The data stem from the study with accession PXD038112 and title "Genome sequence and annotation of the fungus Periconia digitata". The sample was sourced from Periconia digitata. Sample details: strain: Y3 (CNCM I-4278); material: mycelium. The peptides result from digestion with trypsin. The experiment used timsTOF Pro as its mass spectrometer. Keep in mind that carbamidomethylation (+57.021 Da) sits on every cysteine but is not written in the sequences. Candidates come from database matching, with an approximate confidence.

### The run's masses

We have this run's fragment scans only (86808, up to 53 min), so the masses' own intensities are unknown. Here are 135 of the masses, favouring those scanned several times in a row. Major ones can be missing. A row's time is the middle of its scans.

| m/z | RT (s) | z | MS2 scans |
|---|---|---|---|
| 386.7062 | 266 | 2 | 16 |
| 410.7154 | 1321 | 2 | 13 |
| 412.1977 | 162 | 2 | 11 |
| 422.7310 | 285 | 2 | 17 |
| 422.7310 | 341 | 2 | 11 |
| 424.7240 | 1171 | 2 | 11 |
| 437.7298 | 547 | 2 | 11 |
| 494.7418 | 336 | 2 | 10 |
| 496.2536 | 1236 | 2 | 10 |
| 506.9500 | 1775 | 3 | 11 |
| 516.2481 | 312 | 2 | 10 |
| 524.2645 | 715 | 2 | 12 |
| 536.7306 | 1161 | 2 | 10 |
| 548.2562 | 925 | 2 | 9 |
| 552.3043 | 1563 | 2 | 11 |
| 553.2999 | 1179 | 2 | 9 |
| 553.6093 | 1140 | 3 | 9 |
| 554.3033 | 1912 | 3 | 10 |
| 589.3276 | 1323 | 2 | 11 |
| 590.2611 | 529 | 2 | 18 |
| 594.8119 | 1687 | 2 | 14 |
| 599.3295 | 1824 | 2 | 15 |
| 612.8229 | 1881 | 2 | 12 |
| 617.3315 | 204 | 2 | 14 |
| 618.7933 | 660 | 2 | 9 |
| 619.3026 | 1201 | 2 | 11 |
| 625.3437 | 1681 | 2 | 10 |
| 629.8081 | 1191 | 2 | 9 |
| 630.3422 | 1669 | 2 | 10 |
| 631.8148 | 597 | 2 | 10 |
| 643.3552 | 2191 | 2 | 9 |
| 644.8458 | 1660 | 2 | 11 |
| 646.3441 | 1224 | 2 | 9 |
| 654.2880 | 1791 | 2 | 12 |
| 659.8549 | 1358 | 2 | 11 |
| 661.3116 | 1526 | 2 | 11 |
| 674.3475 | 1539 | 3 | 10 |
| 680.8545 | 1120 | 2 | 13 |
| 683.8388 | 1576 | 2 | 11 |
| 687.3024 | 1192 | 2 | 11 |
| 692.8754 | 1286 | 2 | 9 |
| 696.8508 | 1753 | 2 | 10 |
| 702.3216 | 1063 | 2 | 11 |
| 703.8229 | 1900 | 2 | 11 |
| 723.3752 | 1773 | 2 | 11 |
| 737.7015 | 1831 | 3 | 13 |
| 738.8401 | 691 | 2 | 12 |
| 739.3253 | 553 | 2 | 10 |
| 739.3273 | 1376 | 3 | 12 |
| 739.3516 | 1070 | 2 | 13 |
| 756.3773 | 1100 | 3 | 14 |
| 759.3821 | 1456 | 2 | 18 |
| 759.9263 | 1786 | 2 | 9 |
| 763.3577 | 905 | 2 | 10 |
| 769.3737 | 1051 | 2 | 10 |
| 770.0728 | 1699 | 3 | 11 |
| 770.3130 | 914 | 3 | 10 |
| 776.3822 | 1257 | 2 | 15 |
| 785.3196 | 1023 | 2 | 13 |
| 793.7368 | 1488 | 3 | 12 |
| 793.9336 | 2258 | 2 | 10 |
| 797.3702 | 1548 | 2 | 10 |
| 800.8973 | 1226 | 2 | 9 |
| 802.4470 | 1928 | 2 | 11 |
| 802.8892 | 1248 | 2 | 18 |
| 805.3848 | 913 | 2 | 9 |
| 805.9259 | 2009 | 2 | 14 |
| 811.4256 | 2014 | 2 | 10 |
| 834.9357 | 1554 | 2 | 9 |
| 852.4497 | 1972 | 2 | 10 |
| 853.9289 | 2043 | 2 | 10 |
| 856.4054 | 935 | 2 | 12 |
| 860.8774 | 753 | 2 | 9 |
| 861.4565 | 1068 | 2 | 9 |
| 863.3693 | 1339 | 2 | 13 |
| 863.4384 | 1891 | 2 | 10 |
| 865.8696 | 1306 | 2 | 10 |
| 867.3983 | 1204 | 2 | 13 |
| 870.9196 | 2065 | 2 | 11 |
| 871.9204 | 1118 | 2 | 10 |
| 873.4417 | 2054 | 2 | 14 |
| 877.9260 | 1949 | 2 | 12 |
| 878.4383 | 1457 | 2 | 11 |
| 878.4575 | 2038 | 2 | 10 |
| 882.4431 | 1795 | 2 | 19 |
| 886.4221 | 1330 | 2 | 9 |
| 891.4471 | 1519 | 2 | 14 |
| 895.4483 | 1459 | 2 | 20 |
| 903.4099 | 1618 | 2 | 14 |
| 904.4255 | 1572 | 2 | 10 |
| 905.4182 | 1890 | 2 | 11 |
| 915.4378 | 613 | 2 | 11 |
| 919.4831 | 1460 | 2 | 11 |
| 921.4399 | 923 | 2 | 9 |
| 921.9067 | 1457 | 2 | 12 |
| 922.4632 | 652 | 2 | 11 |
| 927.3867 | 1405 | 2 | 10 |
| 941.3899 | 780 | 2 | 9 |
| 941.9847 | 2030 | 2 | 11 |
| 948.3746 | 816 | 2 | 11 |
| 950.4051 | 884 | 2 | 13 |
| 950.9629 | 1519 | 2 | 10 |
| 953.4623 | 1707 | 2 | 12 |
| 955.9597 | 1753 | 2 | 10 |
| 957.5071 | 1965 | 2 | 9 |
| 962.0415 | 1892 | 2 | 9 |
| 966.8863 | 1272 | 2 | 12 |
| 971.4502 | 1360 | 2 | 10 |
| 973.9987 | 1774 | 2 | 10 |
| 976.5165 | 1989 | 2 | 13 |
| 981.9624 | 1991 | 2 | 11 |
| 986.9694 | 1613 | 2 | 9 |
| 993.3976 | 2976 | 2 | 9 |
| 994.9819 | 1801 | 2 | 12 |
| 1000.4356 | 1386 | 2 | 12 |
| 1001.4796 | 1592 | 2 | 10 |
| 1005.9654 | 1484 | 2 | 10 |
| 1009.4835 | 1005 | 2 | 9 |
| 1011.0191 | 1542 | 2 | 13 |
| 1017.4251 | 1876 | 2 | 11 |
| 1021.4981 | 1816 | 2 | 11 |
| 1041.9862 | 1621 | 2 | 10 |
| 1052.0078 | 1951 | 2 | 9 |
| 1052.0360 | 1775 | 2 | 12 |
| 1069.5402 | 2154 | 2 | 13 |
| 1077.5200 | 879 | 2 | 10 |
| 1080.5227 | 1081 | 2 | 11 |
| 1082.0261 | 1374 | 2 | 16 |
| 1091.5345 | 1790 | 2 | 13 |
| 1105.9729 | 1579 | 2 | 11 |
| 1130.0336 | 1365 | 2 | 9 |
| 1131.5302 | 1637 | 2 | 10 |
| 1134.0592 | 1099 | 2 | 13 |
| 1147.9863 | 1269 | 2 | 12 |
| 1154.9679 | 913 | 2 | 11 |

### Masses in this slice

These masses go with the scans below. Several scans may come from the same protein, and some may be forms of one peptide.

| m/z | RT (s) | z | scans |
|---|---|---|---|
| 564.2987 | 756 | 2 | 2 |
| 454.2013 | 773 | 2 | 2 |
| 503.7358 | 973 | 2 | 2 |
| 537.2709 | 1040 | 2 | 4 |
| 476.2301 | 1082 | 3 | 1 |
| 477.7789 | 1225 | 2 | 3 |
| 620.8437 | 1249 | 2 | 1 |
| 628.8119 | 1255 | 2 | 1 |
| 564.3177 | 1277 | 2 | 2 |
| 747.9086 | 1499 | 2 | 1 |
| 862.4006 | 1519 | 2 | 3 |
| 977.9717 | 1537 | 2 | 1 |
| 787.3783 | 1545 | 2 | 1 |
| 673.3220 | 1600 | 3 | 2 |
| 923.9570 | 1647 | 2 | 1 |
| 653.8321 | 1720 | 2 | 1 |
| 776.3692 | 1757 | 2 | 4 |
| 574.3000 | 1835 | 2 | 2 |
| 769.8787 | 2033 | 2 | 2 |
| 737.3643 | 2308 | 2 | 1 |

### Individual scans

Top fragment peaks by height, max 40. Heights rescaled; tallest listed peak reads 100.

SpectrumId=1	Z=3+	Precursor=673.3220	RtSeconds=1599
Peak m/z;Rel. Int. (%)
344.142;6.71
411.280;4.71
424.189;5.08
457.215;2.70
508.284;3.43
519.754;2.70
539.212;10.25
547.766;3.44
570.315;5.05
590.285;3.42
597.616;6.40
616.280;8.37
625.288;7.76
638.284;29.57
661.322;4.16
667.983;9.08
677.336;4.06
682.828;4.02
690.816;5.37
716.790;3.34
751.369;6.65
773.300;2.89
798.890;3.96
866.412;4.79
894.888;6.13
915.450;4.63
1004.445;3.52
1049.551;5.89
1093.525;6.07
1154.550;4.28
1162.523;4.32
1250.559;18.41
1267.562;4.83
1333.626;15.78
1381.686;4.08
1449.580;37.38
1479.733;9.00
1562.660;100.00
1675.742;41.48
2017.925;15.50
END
Peak identities: y4 = 424.19; y5 +D = 539.21; y6 +V = 638.28; y7 +I = 751.37; b9 = 866.41; b12 +IGG = 1093.53; b14 +SS = 1267.56; b16 +IV = 1479.73; b13-H2O = 1162.52; b14-H2O++ = 625.29
Interpretation: AGVEDHGSLIGGSSIVDPNGH
P(correct): 0.90

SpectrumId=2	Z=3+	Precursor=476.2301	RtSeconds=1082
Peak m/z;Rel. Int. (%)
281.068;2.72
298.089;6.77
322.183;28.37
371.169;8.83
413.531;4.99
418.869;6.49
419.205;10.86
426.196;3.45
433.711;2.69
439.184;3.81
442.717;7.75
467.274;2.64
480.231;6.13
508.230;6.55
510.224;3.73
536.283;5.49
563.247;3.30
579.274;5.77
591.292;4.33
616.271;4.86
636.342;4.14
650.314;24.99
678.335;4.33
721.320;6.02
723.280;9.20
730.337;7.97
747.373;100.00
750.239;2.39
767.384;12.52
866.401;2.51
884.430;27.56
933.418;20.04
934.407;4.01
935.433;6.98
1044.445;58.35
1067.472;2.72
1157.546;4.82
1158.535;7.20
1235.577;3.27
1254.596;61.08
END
Peak identities: y2 +FR = 322.18; y4 +VD = 536.28; y5 +N = 650.31; y6 +P = 747.37; y7 +H = 884.43; y7++ = 442.72; y8 +C = 1044.45; y9 +I = 1157.55; y9++ = 579.27; y10 +P = 1254.60; y10+++ = 418.87; y11++ +T = 678.34; y3-H2O = 419.21; y6-NH3 = 730.34; y7-H2O++ = 433.71; int(PIC) = 371.17; int(PNVD) = 426.20; int(PICH) = 508.23
Interpretation: ATPICHPNVDFR
P(correct): 0.99

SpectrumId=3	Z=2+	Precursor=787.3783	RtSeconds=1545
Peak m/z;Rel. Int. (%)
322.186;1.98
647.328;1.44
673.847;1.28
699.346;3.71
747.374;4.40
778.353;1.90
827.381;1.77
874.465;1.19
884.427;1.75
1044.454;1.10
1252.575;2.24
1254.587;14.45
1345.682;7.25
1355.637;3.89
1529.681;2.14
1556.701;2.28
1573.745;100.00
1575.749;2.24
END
Compared with scan 2, this peptide measures about 147.07 Da heavier. Shared peaks include scan 2's y2, y6, y7, y8 and y10.
Peak identities: y2 +FR = 322.19; y6 = 747.37; y7 +H = 884.43; y8 +C = 1044.45; y10 +PI = 1254.59; y11 +T = 1355.64; b7 = 827.38; b11 = 1252.58; precursor = 1573.75
Interpretation: FATPICHPNVDFR
P(correct): 0.99

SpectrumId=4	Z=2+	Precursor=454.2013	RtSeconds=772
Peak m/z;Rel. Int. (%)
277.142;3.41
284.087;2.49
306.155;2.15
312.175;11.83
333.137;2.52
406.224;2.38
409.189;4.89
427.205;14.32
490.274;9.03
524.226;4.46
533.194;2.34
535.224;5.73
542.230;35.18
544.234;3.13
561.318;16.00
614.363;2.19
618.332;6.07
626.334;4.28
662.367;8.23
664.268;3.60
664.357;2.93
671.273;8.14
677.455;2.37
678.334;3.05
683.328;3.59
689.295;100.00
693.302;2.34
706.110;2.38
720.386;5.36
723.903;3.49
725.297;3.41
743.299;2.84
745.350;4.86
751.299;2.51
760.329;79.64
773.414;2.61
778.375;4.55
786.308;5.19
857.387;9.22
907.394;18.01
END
Peak identities: y2 +HR = 312.18; y3 +D = 427.21; y4 +D = 542.23; y5 +F = 689.30; y6 +A = 760.33; y3-H2O = 409.19; y4-H2O = 524.23; y5-H2O = 671.27; y6-NH3 = 743.30; precursor = 907.39
Interpretation: FAFDDHR
P(correct): 0.99

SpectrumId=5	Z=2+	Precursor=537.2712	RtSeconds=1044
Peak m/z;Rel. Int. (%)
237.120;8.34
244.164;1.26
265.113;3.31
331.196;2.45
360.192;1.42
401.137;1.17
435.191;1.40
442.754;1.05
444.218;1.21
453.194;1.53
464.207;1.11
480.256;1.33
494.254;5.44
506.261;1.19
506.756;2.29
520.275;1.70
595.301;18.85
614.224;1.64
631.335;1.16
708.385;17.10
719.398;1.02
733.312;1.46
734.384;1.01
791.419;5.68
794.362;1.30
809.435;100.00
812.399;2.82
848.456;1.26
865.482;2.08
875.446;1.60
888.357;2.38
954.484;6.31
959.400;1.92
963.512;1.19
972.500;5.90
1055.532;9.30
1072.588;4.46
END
Peak identities: y2 +PK = 244.16; y3 +S = 331.20; y4 +Y = 494.25; y5 +T = 595.30; y6 +I = 708.39; y7 +T = 809.44; y8 +Y = 972.50; b2 +TY = 265.11; y7-H2O = 791.42; y8-H2O = 954.48; a2 = 237.12
Interpretation: TYTITYSPK
P(correct): 0.99

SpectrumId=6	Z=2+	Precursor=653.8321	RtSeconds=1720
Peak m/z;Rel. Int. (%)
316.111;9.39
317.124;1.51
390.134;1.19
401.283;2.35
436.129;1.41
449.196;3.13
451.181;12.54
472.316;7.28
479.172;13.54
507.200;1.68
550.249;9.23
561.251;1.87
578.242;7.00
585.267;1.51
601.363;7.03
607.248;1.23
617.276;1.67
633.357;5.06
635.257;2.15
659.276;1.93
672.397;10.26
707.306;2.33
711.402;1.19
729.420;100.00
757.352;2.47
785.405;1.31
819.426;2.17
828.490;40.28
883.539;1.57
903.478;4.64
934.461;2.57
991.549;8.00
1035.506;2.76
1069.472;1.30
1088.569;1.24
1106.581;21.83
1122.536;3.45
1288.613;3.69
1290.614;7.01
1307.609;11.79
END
Peak identities: y3 +LIR = 401.28; y4 +A = 472.32; y5 +E = 601.36; y6 +A = 672.40; y7 +G = 729.42; y8 +V = 828.49; y9 +Y = 991.55; y10 +D = 1106.58; b3 +AED = 316.11; b4 +Y = 479.17; b5 +V = 578.24; b6 +G = 635.26; y7-H2O = 711.40; y10-H2O = 1088.57; a4 = 451.18; a5 = 550.25
Interpretation: AEDYVGAEALIR
P(correct): 0.99

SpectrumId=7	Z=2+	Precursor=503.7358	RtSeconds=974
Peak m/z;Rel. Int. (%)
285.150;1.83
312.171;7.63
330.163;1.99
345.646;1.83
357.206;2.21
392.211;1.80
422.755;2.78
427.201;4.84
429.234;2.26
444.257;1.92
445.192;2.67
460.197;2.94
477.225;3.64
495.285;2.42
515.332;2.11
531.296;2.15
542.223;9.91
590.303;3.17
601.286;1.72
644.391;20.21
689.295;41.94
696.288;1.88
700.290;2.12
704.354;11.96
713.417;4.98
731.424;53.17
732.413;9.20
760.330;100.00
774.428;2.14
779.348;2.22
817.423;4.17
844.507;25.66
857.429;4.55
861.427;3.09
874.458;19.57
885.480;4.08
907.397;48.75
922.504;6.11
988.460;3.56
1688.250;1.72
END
Against scan 4, this peptide measures about 99.07 Da heavier. Shared peaks include scan 4's y2, y3, y4, y5 and y6.
Peak identities: y2 +HR = 312.17; y3 +D = 427.20; y4 +D = 542.22; y5 +F = 689.30; y6 +A = 760.33; y7 +F = 907.40; y7-H2O++ = 445.19
Interpretation: VFAFDDHR
P(correct): 0.99

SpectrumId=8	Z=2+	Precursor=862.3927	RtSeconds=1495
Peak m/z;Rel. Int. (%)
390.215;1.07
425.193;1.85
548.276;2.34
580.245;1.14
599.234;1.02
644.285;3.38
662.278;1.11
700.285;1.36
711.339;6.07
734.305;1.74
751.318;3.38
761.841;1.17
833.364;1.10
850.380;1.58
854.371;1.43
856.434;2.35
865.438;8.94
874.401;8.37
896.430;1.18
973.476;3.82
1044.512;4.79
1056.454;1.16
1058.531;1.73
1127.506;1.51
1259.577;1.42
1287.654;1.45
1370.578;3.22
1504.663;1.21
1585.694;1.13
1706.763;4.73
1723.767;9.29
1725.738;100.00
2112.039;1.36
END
Peak identities: y3 +SQR = 390.22; y5 +SA = 548.28; y6 +Y = 711.34; y7 +Y = 874.40; y8 +V = 973.48; y9 +A = 1044.51; y11 +NT = 1259.58; b7 = 751.32; b8 +V = 850.38; y13-NH3 = 1504.66; b6-H2O = 662.28; b7-NH3 = 734.31; b8-NH3 = 833.36
Interpretation: TTDFNTAVYYSASQR
P(correct): 0.99

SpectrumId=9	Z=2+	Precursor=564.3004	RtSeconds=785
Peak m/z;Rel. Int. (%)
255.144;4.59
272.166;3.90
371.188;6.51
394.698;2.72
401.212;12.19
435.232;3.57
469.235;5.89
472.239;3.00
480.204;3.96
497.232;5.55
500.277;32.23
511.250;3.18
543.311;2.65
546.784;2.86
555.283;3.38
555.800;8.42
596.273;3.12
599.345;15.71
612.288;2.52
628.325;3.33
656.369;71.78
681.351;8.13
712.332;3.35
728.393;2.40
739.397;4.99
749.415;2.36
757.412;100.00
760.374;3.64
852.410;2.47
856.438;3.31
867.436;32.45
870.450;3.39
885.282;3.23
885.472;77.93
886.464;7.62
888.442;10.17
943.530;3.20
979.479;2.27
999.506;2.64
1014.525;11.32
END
Peak identities: y2 +PR = 272.17; y3 +E = 401.21; y4 +V = 500.28; y5 +V = 599.35; y6 +G = 656.37; y7 +T = 757.41; y8 +Q = 885.47; y9 +E = 1014.53; b3 +LEQ = 371.19; b4 +T = 472.24; b6 +GV = 628.33; b8 +VE = 856.44; y2-NH3 = 255.14; y7-H2O = 739.40; b5-H2O = 511.25; precursor-NH3++ = 555.80
Interpretation: LEQTGVVEPR
P(correct): 0.99

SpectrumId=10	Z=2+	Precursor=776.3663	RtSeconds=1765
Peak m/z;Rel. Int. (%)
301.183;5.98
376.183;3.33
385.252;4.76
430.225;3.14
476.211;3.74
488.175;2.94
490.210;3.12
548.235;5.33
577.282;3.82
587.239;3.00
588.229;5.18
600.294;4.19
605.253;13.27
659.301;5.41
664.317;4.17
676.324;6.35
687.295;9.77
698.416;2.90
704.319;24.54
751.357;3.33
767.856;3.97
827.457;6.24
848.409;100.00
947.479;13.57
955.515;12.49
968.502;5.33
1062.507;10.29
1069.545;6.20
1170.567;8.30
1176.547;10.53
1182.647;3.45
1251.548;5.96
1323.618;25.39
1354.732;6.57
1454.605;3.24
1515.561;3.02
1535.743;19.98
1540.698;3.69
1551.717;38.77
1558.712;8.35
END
Peak identities: y3 +PGK = 301.18; y4 +E = 430.23; y6 +SF = 664.32; y7 +S = 751.36; y8 +P = 848.41; y9 +V = 947.48; y10 +D = 1062.51; y11 +N = 1176.55; y12 +F = 1323.62; b3 +VEF = 376.18; b5 +ND = 605.25; b6 +V = 704.32; b11 = 1251.55; b5-H2O = 587.24; b5-NH3 = 588.23; b6-NH3 = 687.30; a6 = 676.32; precursor-NH3++ = 767.86; precursor = 1551.72; int(FNDV) = 476.21; int(PSSFE) = 548.24
Interpretation: VEFNDVPSSFEPGK
P(correct): 0.99

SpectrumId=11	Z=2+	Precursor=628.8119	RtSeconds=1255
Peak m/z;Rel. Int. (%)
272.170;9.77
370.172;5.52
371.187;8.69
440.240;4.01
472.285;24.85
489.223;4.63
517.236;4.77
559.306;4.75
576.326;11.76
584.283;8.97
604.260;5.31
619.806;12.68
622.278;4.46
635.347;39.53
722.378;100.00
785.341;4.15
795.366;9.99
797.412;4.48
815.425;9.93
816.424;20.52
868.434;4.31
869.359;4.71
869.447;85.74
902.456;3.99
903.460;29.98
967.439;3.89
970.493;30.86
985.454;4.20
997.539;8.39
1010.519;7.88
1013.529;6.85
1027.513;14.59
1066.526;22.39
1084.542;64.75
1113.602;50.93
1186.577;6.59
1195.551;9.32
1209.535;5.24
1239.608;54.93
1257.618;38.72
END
Peak identities: y2 +PR = 272.17; y4 +TV = 472.29; y5 +Y = 635.35; y6 +S = 722.38; y7 +F = 869.45; y8 +T = 970.49; y9 +G = 1027.51; y10 +G = 1084.54; b7 = 622.28; b8 +Y = 785.34; b10 +TV = 985.45; y10-H2O = 1066.53; b5-H2O = 370.17; b6-H2O = 517.24; b10-H2O = 967.44; precursor-H2O++ = 619.81
Interpretation: ATGGTFSYTVPR
P(correct): 0.99

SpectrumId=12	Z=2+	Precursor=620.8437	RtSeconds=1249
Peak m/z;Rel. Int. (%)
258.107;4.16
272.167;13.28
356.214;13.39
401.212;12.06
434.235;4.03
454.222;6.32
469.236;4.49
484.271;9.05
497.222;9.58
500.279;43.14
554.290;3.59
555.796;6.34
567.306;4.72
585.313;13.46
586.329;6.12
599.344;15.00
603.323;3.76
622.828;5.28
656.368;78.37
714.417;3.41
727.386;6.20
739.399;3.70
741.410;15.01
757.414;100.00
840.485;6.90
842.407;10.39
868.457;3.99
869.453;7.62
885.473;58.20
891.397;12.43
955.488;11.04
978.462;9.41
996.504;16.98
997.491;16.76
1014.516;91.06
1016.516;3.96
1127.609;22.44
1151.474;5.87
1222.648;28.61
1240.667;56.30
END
Compared with scan 9, this peptide measures about 113.09 Da heavier. The peaks in common include scan 9's y2, y3, y4, y5, y6, y7, y8 and y9. Shifted by that mass: that scan's b3 to 484.27 (b4 here), b4 to 585.31 (b5 here), b6 to 741.41 (b7 here).
Peak identities: y2 +PR = 272.17; y3 +E = 401.21; y4 +V = 500.28; y5 +V = 599.34; y6 +G = 656.37; y7 +T = 757.41; y8 +Q = 885.47; y9 +E = 1014.52; y10 +L = 1127.61; b3 +LLE = 356.21; b4 +Q = 484.27; b5 +T = 585.31; b7 +GV = 741.41; b8 +V = 840.49; y7-H2O = 739.40; y8-NH3 = 868.46; y8-H2O++ = 434.24; y9-H2O = 996.50; y9-NH3 = 997.49; y10-NH3++ = 555.80; b5-H2O = 567.31; int(EQ) = 258.11
Interpretation: LLEQTGVVEPR
P(correct): 0.99

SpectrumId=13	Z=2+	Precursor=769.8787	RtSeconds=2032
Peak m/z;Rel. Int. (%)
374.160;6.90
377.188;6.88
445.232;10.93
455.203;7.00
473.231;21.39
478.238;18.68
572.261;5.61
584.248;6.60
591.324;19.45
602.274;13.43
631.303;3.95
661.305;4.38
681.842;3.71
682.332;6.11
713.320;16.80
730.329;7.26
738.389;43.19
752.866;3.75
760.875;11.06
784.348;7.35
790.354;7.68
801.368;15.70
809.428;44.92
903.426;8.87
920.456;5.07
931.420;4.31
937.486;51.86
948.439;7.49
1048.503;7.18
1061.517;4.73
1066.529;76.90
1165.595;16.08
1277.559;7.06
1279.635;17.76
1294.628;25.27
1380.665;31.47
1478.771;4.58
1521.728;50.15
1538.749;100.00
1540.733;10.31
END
Peak identities: y4 = 478.24; y5 +L = 591.32; y6 +F = 738.39; y7 +A = 809.43; y8 +Q = 937.49; y9 +E = 1066.53; y10 +V = 1165.60; y11 +N = 1279.64; b4 = 374.16; b5 +V = 473.23; b6 +E = 602.27; b7 +Q = 730.33; b8 +A = 801.37; b9 +F = 948.44; b10 +L = 1061.52; y8-NH3 = 920.46; y12-H2O++ = 681.84; y12-NH3++ = 682.33; b8-NH3 = 784.35; precursor-H2O++ = 760.88; precursor = 1538.75
Interpretation: SATNVEQAFLTMAR
P(correct): 0.99

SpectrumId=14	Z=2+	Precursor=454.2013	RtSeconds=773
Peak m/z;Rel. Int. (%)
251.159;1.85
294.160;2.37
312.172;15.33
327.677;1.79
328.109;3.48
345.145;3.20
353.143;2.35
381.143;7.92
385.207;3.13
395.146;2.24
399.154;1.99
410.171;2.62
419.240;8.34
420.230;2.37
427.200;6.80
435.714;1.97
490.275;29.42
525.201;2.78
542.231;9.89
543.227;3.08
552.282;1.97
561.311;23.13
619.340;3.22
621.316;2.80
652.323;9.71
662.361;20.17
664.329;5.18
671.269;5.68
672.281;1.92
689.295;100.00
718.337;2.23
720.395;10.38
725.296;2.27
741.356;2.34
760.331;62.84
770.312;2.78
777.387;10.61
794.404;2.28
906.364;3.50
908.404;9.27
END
Same precursor as scan 4 and at about the same time. Recurring here: scan 4's y2, y3, y4, y5 and y6.
Peak identities: y2 +HR = 312.17; y3 +D = 427.20; y4 +D = 542.23; y5 +F = 689.30; y5++ = 345.15; y6 +A = 760.33; y3-NH3 = 410.17; y4-NH3 = 525.20; y5-NH3 = 672.28
Interpretation: FAFDDHR
P(correct): 0.99

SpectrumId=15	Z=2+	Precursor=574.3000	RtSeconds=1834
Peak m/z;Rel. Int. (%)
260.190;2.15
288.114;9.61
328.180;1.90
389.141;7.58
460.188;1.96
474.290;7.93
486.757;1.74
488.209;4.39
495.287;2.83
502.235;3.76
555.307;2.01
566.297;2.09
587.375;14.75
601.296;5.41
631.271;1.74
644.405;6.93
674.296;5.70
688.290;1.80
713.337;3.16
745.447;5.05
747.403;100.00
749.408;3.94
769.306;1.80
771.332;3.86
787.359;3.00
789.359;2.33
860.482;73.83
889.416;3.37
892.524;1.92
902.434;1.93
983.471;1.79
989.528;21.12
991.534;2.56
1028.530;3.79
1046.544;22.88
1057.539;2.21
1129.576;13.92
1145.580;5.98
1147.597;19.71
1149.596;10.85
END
Peak identities: y4 = 474.29; y5 +L = 587.38; y6 +C = 747.40; y7 +I = 860.48; y8 +E = 989.53; y9 +G = 1046.54; b3 +TGE = 288.11; b7 = 789.36; y8-NH3++ = 486.76; y9-H2O = 1028.53; b7-H2O = 771.33; b9-H2O = 983.47; precursor = 1147.60
Interpretation: TGEICLDVLK
P(correct): 0.99

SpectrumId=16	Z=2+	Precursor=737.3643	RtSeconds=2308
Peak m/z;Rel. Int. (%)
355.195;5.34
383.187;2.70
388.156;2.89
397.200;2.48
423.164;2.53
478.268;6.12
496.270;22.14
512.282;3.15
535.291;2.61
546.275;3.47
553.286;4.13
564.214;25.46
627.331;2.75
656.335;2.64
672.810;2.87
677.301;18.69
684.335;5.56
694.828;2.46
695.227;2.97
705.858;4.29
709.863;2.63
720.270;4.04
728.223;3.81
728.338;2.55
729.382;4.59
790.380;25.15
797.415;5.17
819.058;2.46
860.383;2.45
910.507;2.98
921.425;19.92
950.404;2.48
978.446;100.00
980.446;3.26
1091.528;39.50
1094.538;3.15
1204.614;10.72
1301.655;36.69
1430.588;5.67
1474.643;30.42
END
Peak identities: y4 = 564.21; y5 +L = 677.30; y6 +L = 790.38; y7 +M = 921.43; y8 +G = 978.45; y9 +L = 1091.53; y9++ = 546.28; y10 +I = 1204.61; y11 +P = 1301.66; b4 = 383.19; b5 +L = 496.27; b6 +G = 553.29; b7 +M = 684.34; b8 +L = 797.42; b9 +L = 910.51; b5-H2O = 478.27; b6-H2O = 535.29; a4 = 355.20
Interpretation: GDPILGMLLCNDR
P(correct): 0.99

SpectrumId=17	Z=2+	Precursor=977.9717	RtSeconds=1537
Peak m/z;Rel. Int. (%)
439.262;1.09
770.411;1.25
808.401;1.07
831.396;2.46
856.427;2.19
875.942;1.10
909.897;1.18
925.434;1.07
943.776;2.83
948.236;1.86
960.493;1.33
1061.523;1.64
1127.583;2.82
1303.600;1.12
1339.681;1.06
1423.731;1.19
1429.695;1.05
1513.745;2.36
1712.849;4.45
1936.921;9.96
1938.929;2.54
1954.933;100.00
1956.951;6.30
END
Peak identities: -
Interpretation: no confident match

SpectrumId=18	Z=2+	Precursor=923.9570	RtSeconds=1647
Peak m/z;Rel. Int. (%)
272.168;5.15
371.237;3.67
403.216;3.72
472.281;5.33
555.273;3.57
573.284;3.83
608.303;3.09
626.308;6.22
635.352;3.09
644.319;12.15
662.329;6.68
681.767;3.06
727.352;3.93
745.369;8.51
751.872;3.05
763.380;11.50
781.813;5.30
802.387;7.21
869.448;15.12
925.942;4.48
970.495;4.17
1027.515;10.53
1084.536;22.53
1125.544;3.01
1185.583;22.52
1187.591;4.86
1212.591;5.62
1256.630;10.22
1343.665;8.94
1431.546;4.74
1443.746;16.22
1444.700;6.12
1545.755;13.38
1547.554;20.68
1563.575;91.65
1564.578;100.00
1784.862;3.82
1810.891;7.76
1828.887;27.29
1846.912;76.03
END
Compared with scan 11, the neutral mass is about 590.29 Da heavier. The peaks in common include scan 11's y2, y4, y5, y7, y8, y9 and y10. Shifted by that mass: scan 11's b7 to 1212.59 (b13 here).
Peak identities: y2 +PR = 272.17; y3 +V = 371.24; y4 +T = 472.28; y5 +Y = 635.35; y7 +FS = 869.45; y8 +T = 970.50; y9 +G = 1027.52; y10 +G = 1084.54; y11 +T = 1185.58; y12 +A = 1256.63; y13 +S = 1343.67; y14 +T = 1444.70; y15 +T = 1545.76; b4 = 403.22; b7 +TSA = 662.33; b8 +T = 763.38; b12 = 1125.54; b13 +S = 1212.59; b6-H2O = 573.28; b7-H2O = 644.32; b8-H2O = 745.37; b9-H2O = 802.39; precursor = 1846.91
Interpretation: STITTSATGGTFSYTVPR
P(correct): 0.99

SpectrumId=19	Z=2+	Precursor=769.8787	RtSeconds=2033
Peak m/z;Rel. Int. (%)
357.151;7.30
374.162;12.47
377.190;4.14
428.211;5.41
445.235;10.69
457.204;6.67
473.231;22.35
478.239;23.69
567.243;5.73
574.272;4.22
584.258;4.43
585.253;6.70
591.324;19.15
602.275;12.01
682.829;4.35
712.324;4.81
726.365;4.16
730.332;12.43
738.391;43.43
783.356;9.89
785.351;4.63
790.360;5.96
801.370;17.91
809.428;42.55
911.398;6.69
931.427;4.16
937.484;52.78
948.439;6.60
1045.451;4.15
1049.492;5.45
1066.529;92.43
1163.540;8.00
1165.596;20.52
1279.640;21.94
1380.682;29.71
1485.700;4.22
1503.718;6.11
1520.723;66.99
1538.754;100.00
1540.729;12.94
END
Same precursor as scan 13 and at about the same time. Recurring here: that scan's y4, y5, y6, y7, y8, y9, y10 and y11.
Peak identities: y3 +MAR = 377.19; y4 +T = 478.24; y5 +L = 591.32; y6 +F = 738.39; y7 +A = 809.43; y8 +Q = 937.48; y9 +E = 1066.53; y10 +V = 1165.60; y11 +N = 1279.64; y12 +T = 1380.68; y13++ +A = 726.37; b4 = 374.16; b5 +V = 473.23; b6 +E = 602.28; b7 +Q = 730.33; b8 +A = 801.37; b9 +F = 948.44; y9-NH3 = 1049.49; b6-H2O = 584.26; b6-NH3 = 585.25; b7-H2O = 712.32; b8-H2O = 783.36; a5 = 445.24; precursor = 1538.75; int(VEQA) = 428.21
Interpretation: SATNVEQAFLTMAR
P(correct): 0.99

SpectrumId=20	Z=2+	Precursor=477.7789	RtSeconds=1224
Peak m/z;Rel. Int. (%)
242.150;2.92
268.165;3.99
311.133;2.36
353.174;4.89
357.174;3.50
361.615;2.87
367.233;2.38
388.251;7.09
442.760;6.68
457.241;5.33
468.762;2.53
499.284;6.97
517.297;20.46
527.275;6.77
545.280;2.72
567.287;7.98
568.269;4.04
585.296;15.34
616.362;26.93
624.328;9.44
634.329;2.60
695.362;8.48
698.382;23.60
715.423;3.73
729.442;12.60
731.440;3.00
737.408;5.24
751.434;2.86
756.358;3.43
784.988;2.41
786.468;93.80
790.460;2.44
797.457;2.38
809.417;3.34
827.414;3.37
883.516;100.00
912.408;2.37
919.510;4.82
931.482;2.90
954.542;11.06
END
Peak identities: y4 = 388.25; y5 +E = 517.30; y6 +V = 616.36; y7 +L = 729.44; y8 +G = 786.47; y9 +P = 883.52; b7 = 624.33; b8 +A = 695.36; y5-H2O = 499.28; int(PGL) = 268.17; int(VEGA) = 357.17; int(PGLV) = 367.23
Interpretation: APGLVEGALK
P(correct): 0.99

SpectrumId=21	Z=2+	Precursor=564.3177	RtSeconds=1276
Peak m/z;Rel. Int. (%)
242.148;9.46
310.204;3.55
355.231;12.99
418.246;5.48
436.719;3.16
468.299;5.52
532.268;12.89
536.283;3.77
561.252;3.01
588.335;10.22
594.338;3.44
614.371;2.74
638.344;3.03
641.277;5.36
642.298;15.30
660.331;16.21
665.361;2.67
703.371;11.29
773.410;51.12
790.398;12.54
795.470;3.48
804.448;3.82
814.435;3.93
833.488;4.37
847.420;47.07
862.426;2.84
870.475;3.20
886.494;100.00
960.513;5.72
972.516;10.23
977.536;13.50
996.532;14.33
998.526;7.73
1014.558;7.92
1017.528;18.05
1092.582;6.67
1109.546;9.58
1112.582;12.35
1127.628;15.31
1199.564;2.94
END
Peak identities: y5 = 532.27; y6 +Q = 660.33; y7 +L = 773.41; y8 +L = 886.49; y9 +Q = 1014.56; b2 +LQ = 242.15; b3 +L = 355.23; b7 = 795.47; y9-H2O = 996.53; precursor = 1127.63
Interpretation: LQLLQQAADK
P(correct): 0.99

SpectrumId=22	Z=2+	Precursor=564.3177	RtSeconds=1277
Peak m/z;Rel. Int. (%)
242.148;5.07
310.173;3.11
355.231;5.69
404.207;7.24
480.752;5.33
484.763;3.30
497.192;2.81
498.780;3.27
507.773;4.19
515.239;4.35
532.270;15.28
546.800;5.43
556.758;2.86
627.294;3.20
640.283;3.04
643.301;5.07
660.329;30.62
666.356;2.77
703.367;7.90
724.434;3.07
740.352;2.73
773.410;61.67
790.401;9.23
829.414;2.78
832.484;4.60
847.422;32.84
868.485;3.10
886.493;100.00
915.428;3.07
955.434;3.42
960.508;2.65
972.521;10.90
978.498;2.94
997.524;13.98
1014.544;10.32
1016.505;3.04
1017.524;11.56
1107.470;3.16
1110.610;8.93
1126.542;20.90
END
Same precursor as scan 21 and at about the same time. Shared peaks include scan 21's b2, b3, y5, y6, y7, y8 and y9.
Peak identities: y4 = 404.21; y5 +Q = 532.27; y6 +Q = 660.33; y7 +L = 773.41; y8 +L = 886.49; y9 +Q = 1014.54; y9++ = 507.77; b2 +LQ = 242.15; b3 +L = 355.23; b6 +LQQ = 724.43; y5-NH3 = 515.24; y6-NH3 = 643.30; y8-H2O = 868.49; y9-NH3 = 997.52; y9-H2O++ = 498.78
Interpretation: LQLLQQAADK
P(correct): 0.99

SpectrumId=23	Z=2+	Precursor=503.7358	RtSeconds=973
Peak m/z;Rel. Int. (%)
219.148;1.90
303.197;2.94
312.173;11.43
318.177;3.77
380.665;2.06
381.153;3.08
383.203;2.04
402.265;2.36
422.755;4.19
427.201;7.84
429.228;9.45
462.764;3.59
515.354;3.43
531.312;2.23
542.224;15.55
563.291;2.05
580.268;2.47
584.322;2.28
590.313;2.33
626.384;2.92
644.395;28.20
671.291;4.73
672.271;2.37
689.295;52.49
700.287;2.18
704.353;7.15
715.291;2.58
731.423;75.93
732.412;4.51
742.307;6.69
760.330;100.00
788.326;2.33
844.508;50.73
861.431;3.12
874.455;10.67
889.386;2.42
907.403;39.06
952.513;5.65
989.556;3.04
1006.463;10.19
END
Same precursor as scan 7 and at about the same time. Recurring here: scan 7's y2, y3, y4, y5, y6 and y7.
Peak identities: y2 +HR = 312.17; y3 +D = 427.20; y4 +D = 542.22; y5 +F = 689.30; y6 +A = 760.33; y6++ = 380.67; y7 +F = 907.40; b3 +VFA = 318.18; b5 +FD = 580.27; y5-H2O = 671.29; y5-NH3 = 672.27; y6-H2O = 742.31; y7-H2O = 889.39; a2 = 219.15; precursor = 1006.46
Interpretation: VFAFDDHR
P(correct): 0.99

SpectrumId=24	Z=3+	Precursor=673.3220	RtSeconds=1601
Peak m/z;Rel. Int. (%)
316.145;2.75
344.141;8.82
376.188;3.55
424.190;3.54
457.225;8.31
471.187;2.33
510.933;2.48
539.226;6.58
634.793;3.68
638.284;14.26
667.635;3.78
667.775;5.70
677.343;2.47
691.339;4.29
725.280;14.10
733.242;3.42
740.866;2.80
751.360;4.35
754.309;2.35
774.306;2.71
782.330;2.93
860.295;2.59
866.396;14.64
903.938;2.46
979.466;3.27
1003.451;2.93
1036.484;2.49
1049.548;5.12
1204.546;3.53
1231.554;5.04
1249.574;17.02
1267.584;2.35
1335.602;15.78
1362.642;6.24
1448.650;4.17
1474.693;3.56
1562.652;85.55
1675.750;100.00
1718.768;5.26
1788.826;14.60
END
Same precursor as scan 1 and at about the same time. The peaks in common include that scan's b9, b14, y4, y6 and y7.
Peak identities: y4 = 424.19; y6 +VD = 638.28; y7 +I = 751.36; y7++ = 376.19; b9 = 866.40; b10 +I = 979.47; b11 +G = 1036.48; b14 +GSS = 1267.58; b14-H2O = 1249.57; b15-H2O = 1362.64; b19-NH3 = 1788.83; precursor-NH3+++ = 667.64; int(VED) = 344.14
Interpretation: AGVEDHGSLIGGSSIVDPNGH
P(correct): 0.90

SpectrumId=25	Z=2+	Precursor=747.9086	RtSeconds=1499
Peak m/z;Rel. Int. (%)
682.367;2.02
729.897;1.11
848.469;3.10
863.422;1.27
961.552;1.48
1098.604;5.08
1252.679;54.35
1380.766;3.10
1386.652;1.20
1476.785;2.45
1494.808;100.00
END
Peak identities: y8 = 848.47; y9 +I = 961.55; y10 +H = 1098.60; y12 +PG = 1252.68; b8 = 863.42; y13-H2O++ = 682.37; precursor = 1494.81
Interpretation: LEPGHITDALVTTK
P(correct): 0.90

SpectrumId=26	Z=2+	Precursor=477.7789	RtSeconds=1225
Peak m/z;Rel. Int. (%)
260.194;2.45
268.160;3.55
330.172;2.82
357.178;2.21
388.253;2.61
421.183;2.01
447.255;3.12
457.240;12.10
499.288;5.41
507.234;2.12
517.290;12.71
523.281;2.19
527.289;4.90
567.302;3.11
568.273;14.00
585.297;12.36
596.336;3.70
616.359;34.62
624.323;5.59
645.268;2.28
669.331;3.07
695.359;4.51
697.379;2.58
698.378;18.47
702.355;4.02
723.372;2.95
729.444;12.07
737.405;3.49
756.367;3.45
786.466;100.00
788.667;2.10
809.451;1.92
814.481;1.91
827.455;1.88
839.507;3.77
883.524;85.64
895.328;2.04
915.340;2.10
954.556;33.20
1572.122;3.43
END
The same precursor as scan 20 and at about the same time. The peaks in common include that scan's b7, b8, y4, y5, y6, y7, y8 and y9.
Peak identities: y2 +LK = 260.19; y4 +GA = 388.25; y5 +E = 517.29; y6 +V = 616.36; y7 +L = 729.44; y8 +G = 786.47; y9 +P = 883.52; b6 = 567.30; b7 +G = 624.32; b8 +A = 695.36; y5-H2O = 499.29; a7 = 596.34; precursor = 954.56; int(PGL) = 268.16
Interpretation: APGLVEGALK
P(correct): 0.99

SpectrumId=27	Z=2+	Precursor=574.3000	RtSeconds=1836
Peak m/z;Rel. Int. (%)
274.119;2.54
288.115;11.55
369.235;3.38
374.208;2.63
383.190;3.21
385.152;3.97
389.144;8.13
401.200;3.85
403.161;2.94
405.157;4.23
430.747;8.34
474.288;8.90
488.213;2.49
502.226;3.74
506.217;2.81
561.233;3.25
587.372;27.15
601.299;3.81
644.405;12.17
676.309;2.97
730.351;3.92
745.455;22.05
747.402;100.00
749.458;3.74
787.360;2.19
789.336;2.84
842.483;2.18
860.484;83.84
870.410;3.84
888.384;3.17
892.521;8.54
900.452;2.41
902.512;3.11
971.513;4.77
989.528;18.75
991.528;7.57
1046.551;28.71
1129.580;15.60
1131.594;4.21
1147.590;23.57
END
The same precursor as scan 15 and at about the same time. The peaks in common include that scan's b3, y4, y5, y6, y7, y8 and y9.
Peak identities: y4 = 474.29; y5 +L = 587.37; y6 +C = 747.40; y6++ = 374.21; y7 +I = 860.48; y7++ = 430.75; y8 +E = 989.53; y9 +G = 1046.55; b3 +TGE = 288.12; b4 +I = 401.20; b5 +C = 561.23; b7 +LD = 789.34; y7-H2O = 842.48; y8-H2O = 971.51; b4-H2O = 383.19; precursor = 1147.59; int(IC) = 274.12; int(EIC-H2O) = 385.15; int(CLD) = 389.14; int(EIC) = 403.16; int(CLDV) = 488.21; int(ICLD) = 502.23
Interpretation: TGEICLDVLK
P(correct): 0.99

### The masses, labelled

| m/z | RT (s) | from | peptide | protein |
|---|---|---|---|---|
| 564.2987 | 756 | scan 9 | LEQTGVVEPR | CN hydrolase domain-containing protein (A0A9W4U4I1) |
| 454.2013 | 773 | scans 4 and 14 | FAFDDHR | CN hydrolase domain-containing protein (A0A9W4U4I1) |
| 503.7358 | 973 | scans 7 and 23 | VFAFDDHR | CN hydrolase domain-containing protein (A0A9W4U4I1) |
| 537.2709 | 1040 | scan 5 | TYTITYSPK | Yeast cell wall synthesis Kre9/Knh1-like N-terminal domain-containing protein (A0A9W4XNF3) |
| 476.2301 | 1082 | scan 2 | ATPICHPNVDFR | UBC core domain-containing protein (A0A9W4XRJ3) |
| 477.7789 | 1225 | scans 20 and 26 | APGLVEGALK | CN hydrolase domain-containing protein (A0A9W4U4I1) |
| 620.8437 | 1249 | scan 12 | LLEQTGVVEPR | CN hydrolase domain-containing protein (A0A9W4U4I1) |
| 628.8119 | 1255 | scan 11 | ATGGTFSYTVPR | Yeast cell wall synthesis Kre9/Knh1-like N-terminal domain-containing protein (A0A9W4XNF3) |
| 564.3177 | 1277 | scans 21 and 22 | LQLLQQAADK | CN hydrolase domain-containing protein (A0A9W4U4I1) |
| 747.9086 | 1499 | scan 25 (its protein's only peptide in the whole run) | LEPGHITDALVTTK | Fcf2 pre-rRNA processing C-terminal domain-containing protein (A0A9W4XLU1) (rests on one peptide) |
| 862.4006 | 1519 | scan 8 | TTDFNTAVYYSASQR | CN hydrolase domain-containing protein (A0A9W4U4I1) |
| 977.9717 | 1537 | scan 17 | no label | - |
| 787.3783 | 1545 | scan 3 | FATPICHPNVDFR | UBC core domain-containing protein (A0A9W4XRJ3) |
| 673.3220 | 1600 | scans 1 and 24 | AGVEDHGSLIGGSSIVDPNGH | CN hydrolase domain-containing protein (A0A9W4U4I1) |
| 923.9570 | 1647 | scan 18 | STITTSATGGTFSYTVPR | Yeast cell wall synthesis Kre9/Knh1-like N-terminal domain-containing protein (A0A9W4XNF3) |
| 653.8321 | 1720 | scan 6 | AEDYVGAEALIR | UBC core domain-containing protein (A0A9W4XRJ3) |
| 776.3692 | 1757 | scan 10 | VEFNDVPSSFEPGK | Yeast cell wall synthesis Kre9/Knh1-like N-terminal domain-containing protein (A0A9W4XNF3) |
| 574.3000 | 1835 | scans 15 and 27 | TGEICLDVLK | UBC core domain-containing protein (A0A9W4XRJ3) |
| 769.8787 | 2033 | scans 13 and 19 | SATNVEQAFLTMAR | GTP-binding protein ypt1 (A0A9W4XM76) |
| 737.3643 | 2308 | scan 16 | GDPILGMLLCNDR | CN hydrolase domain-containing protein (A0A9W4U4I1) |

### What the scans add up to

- Scans 1, 4, 7, 8, 9, 12, 14, 16, 20, 21, 22, 23, 24 and 26: 9 peptides of CN hydrolase domain-containing protein (PDIGIT_LOCUS1700, A0A9W4U4I1). These scans cover residues 38-47, 123-137, 181-190, 207-219, 285-305, 334-341 and 349-359 of its 362 residues.
- Scans 2, 3, 6, 15 and 27: 4 peptides of UBC core domain-containing protein (PDIGIT_LOCUS14186, A0A9W4XRJ3). These scans cover residues 80-102 and 141-152 of its 168 residues.
- Scans 5, 10, 11 and 18: 4 peptides of Yeast cell wall synthesis Kre9/Knh1-like N-terminal domain-containing protein (PDIGIT_LOCUS4535, A0A9W4XNF3). These scans cover residues 20-42 and 63-80 of its 224 residues.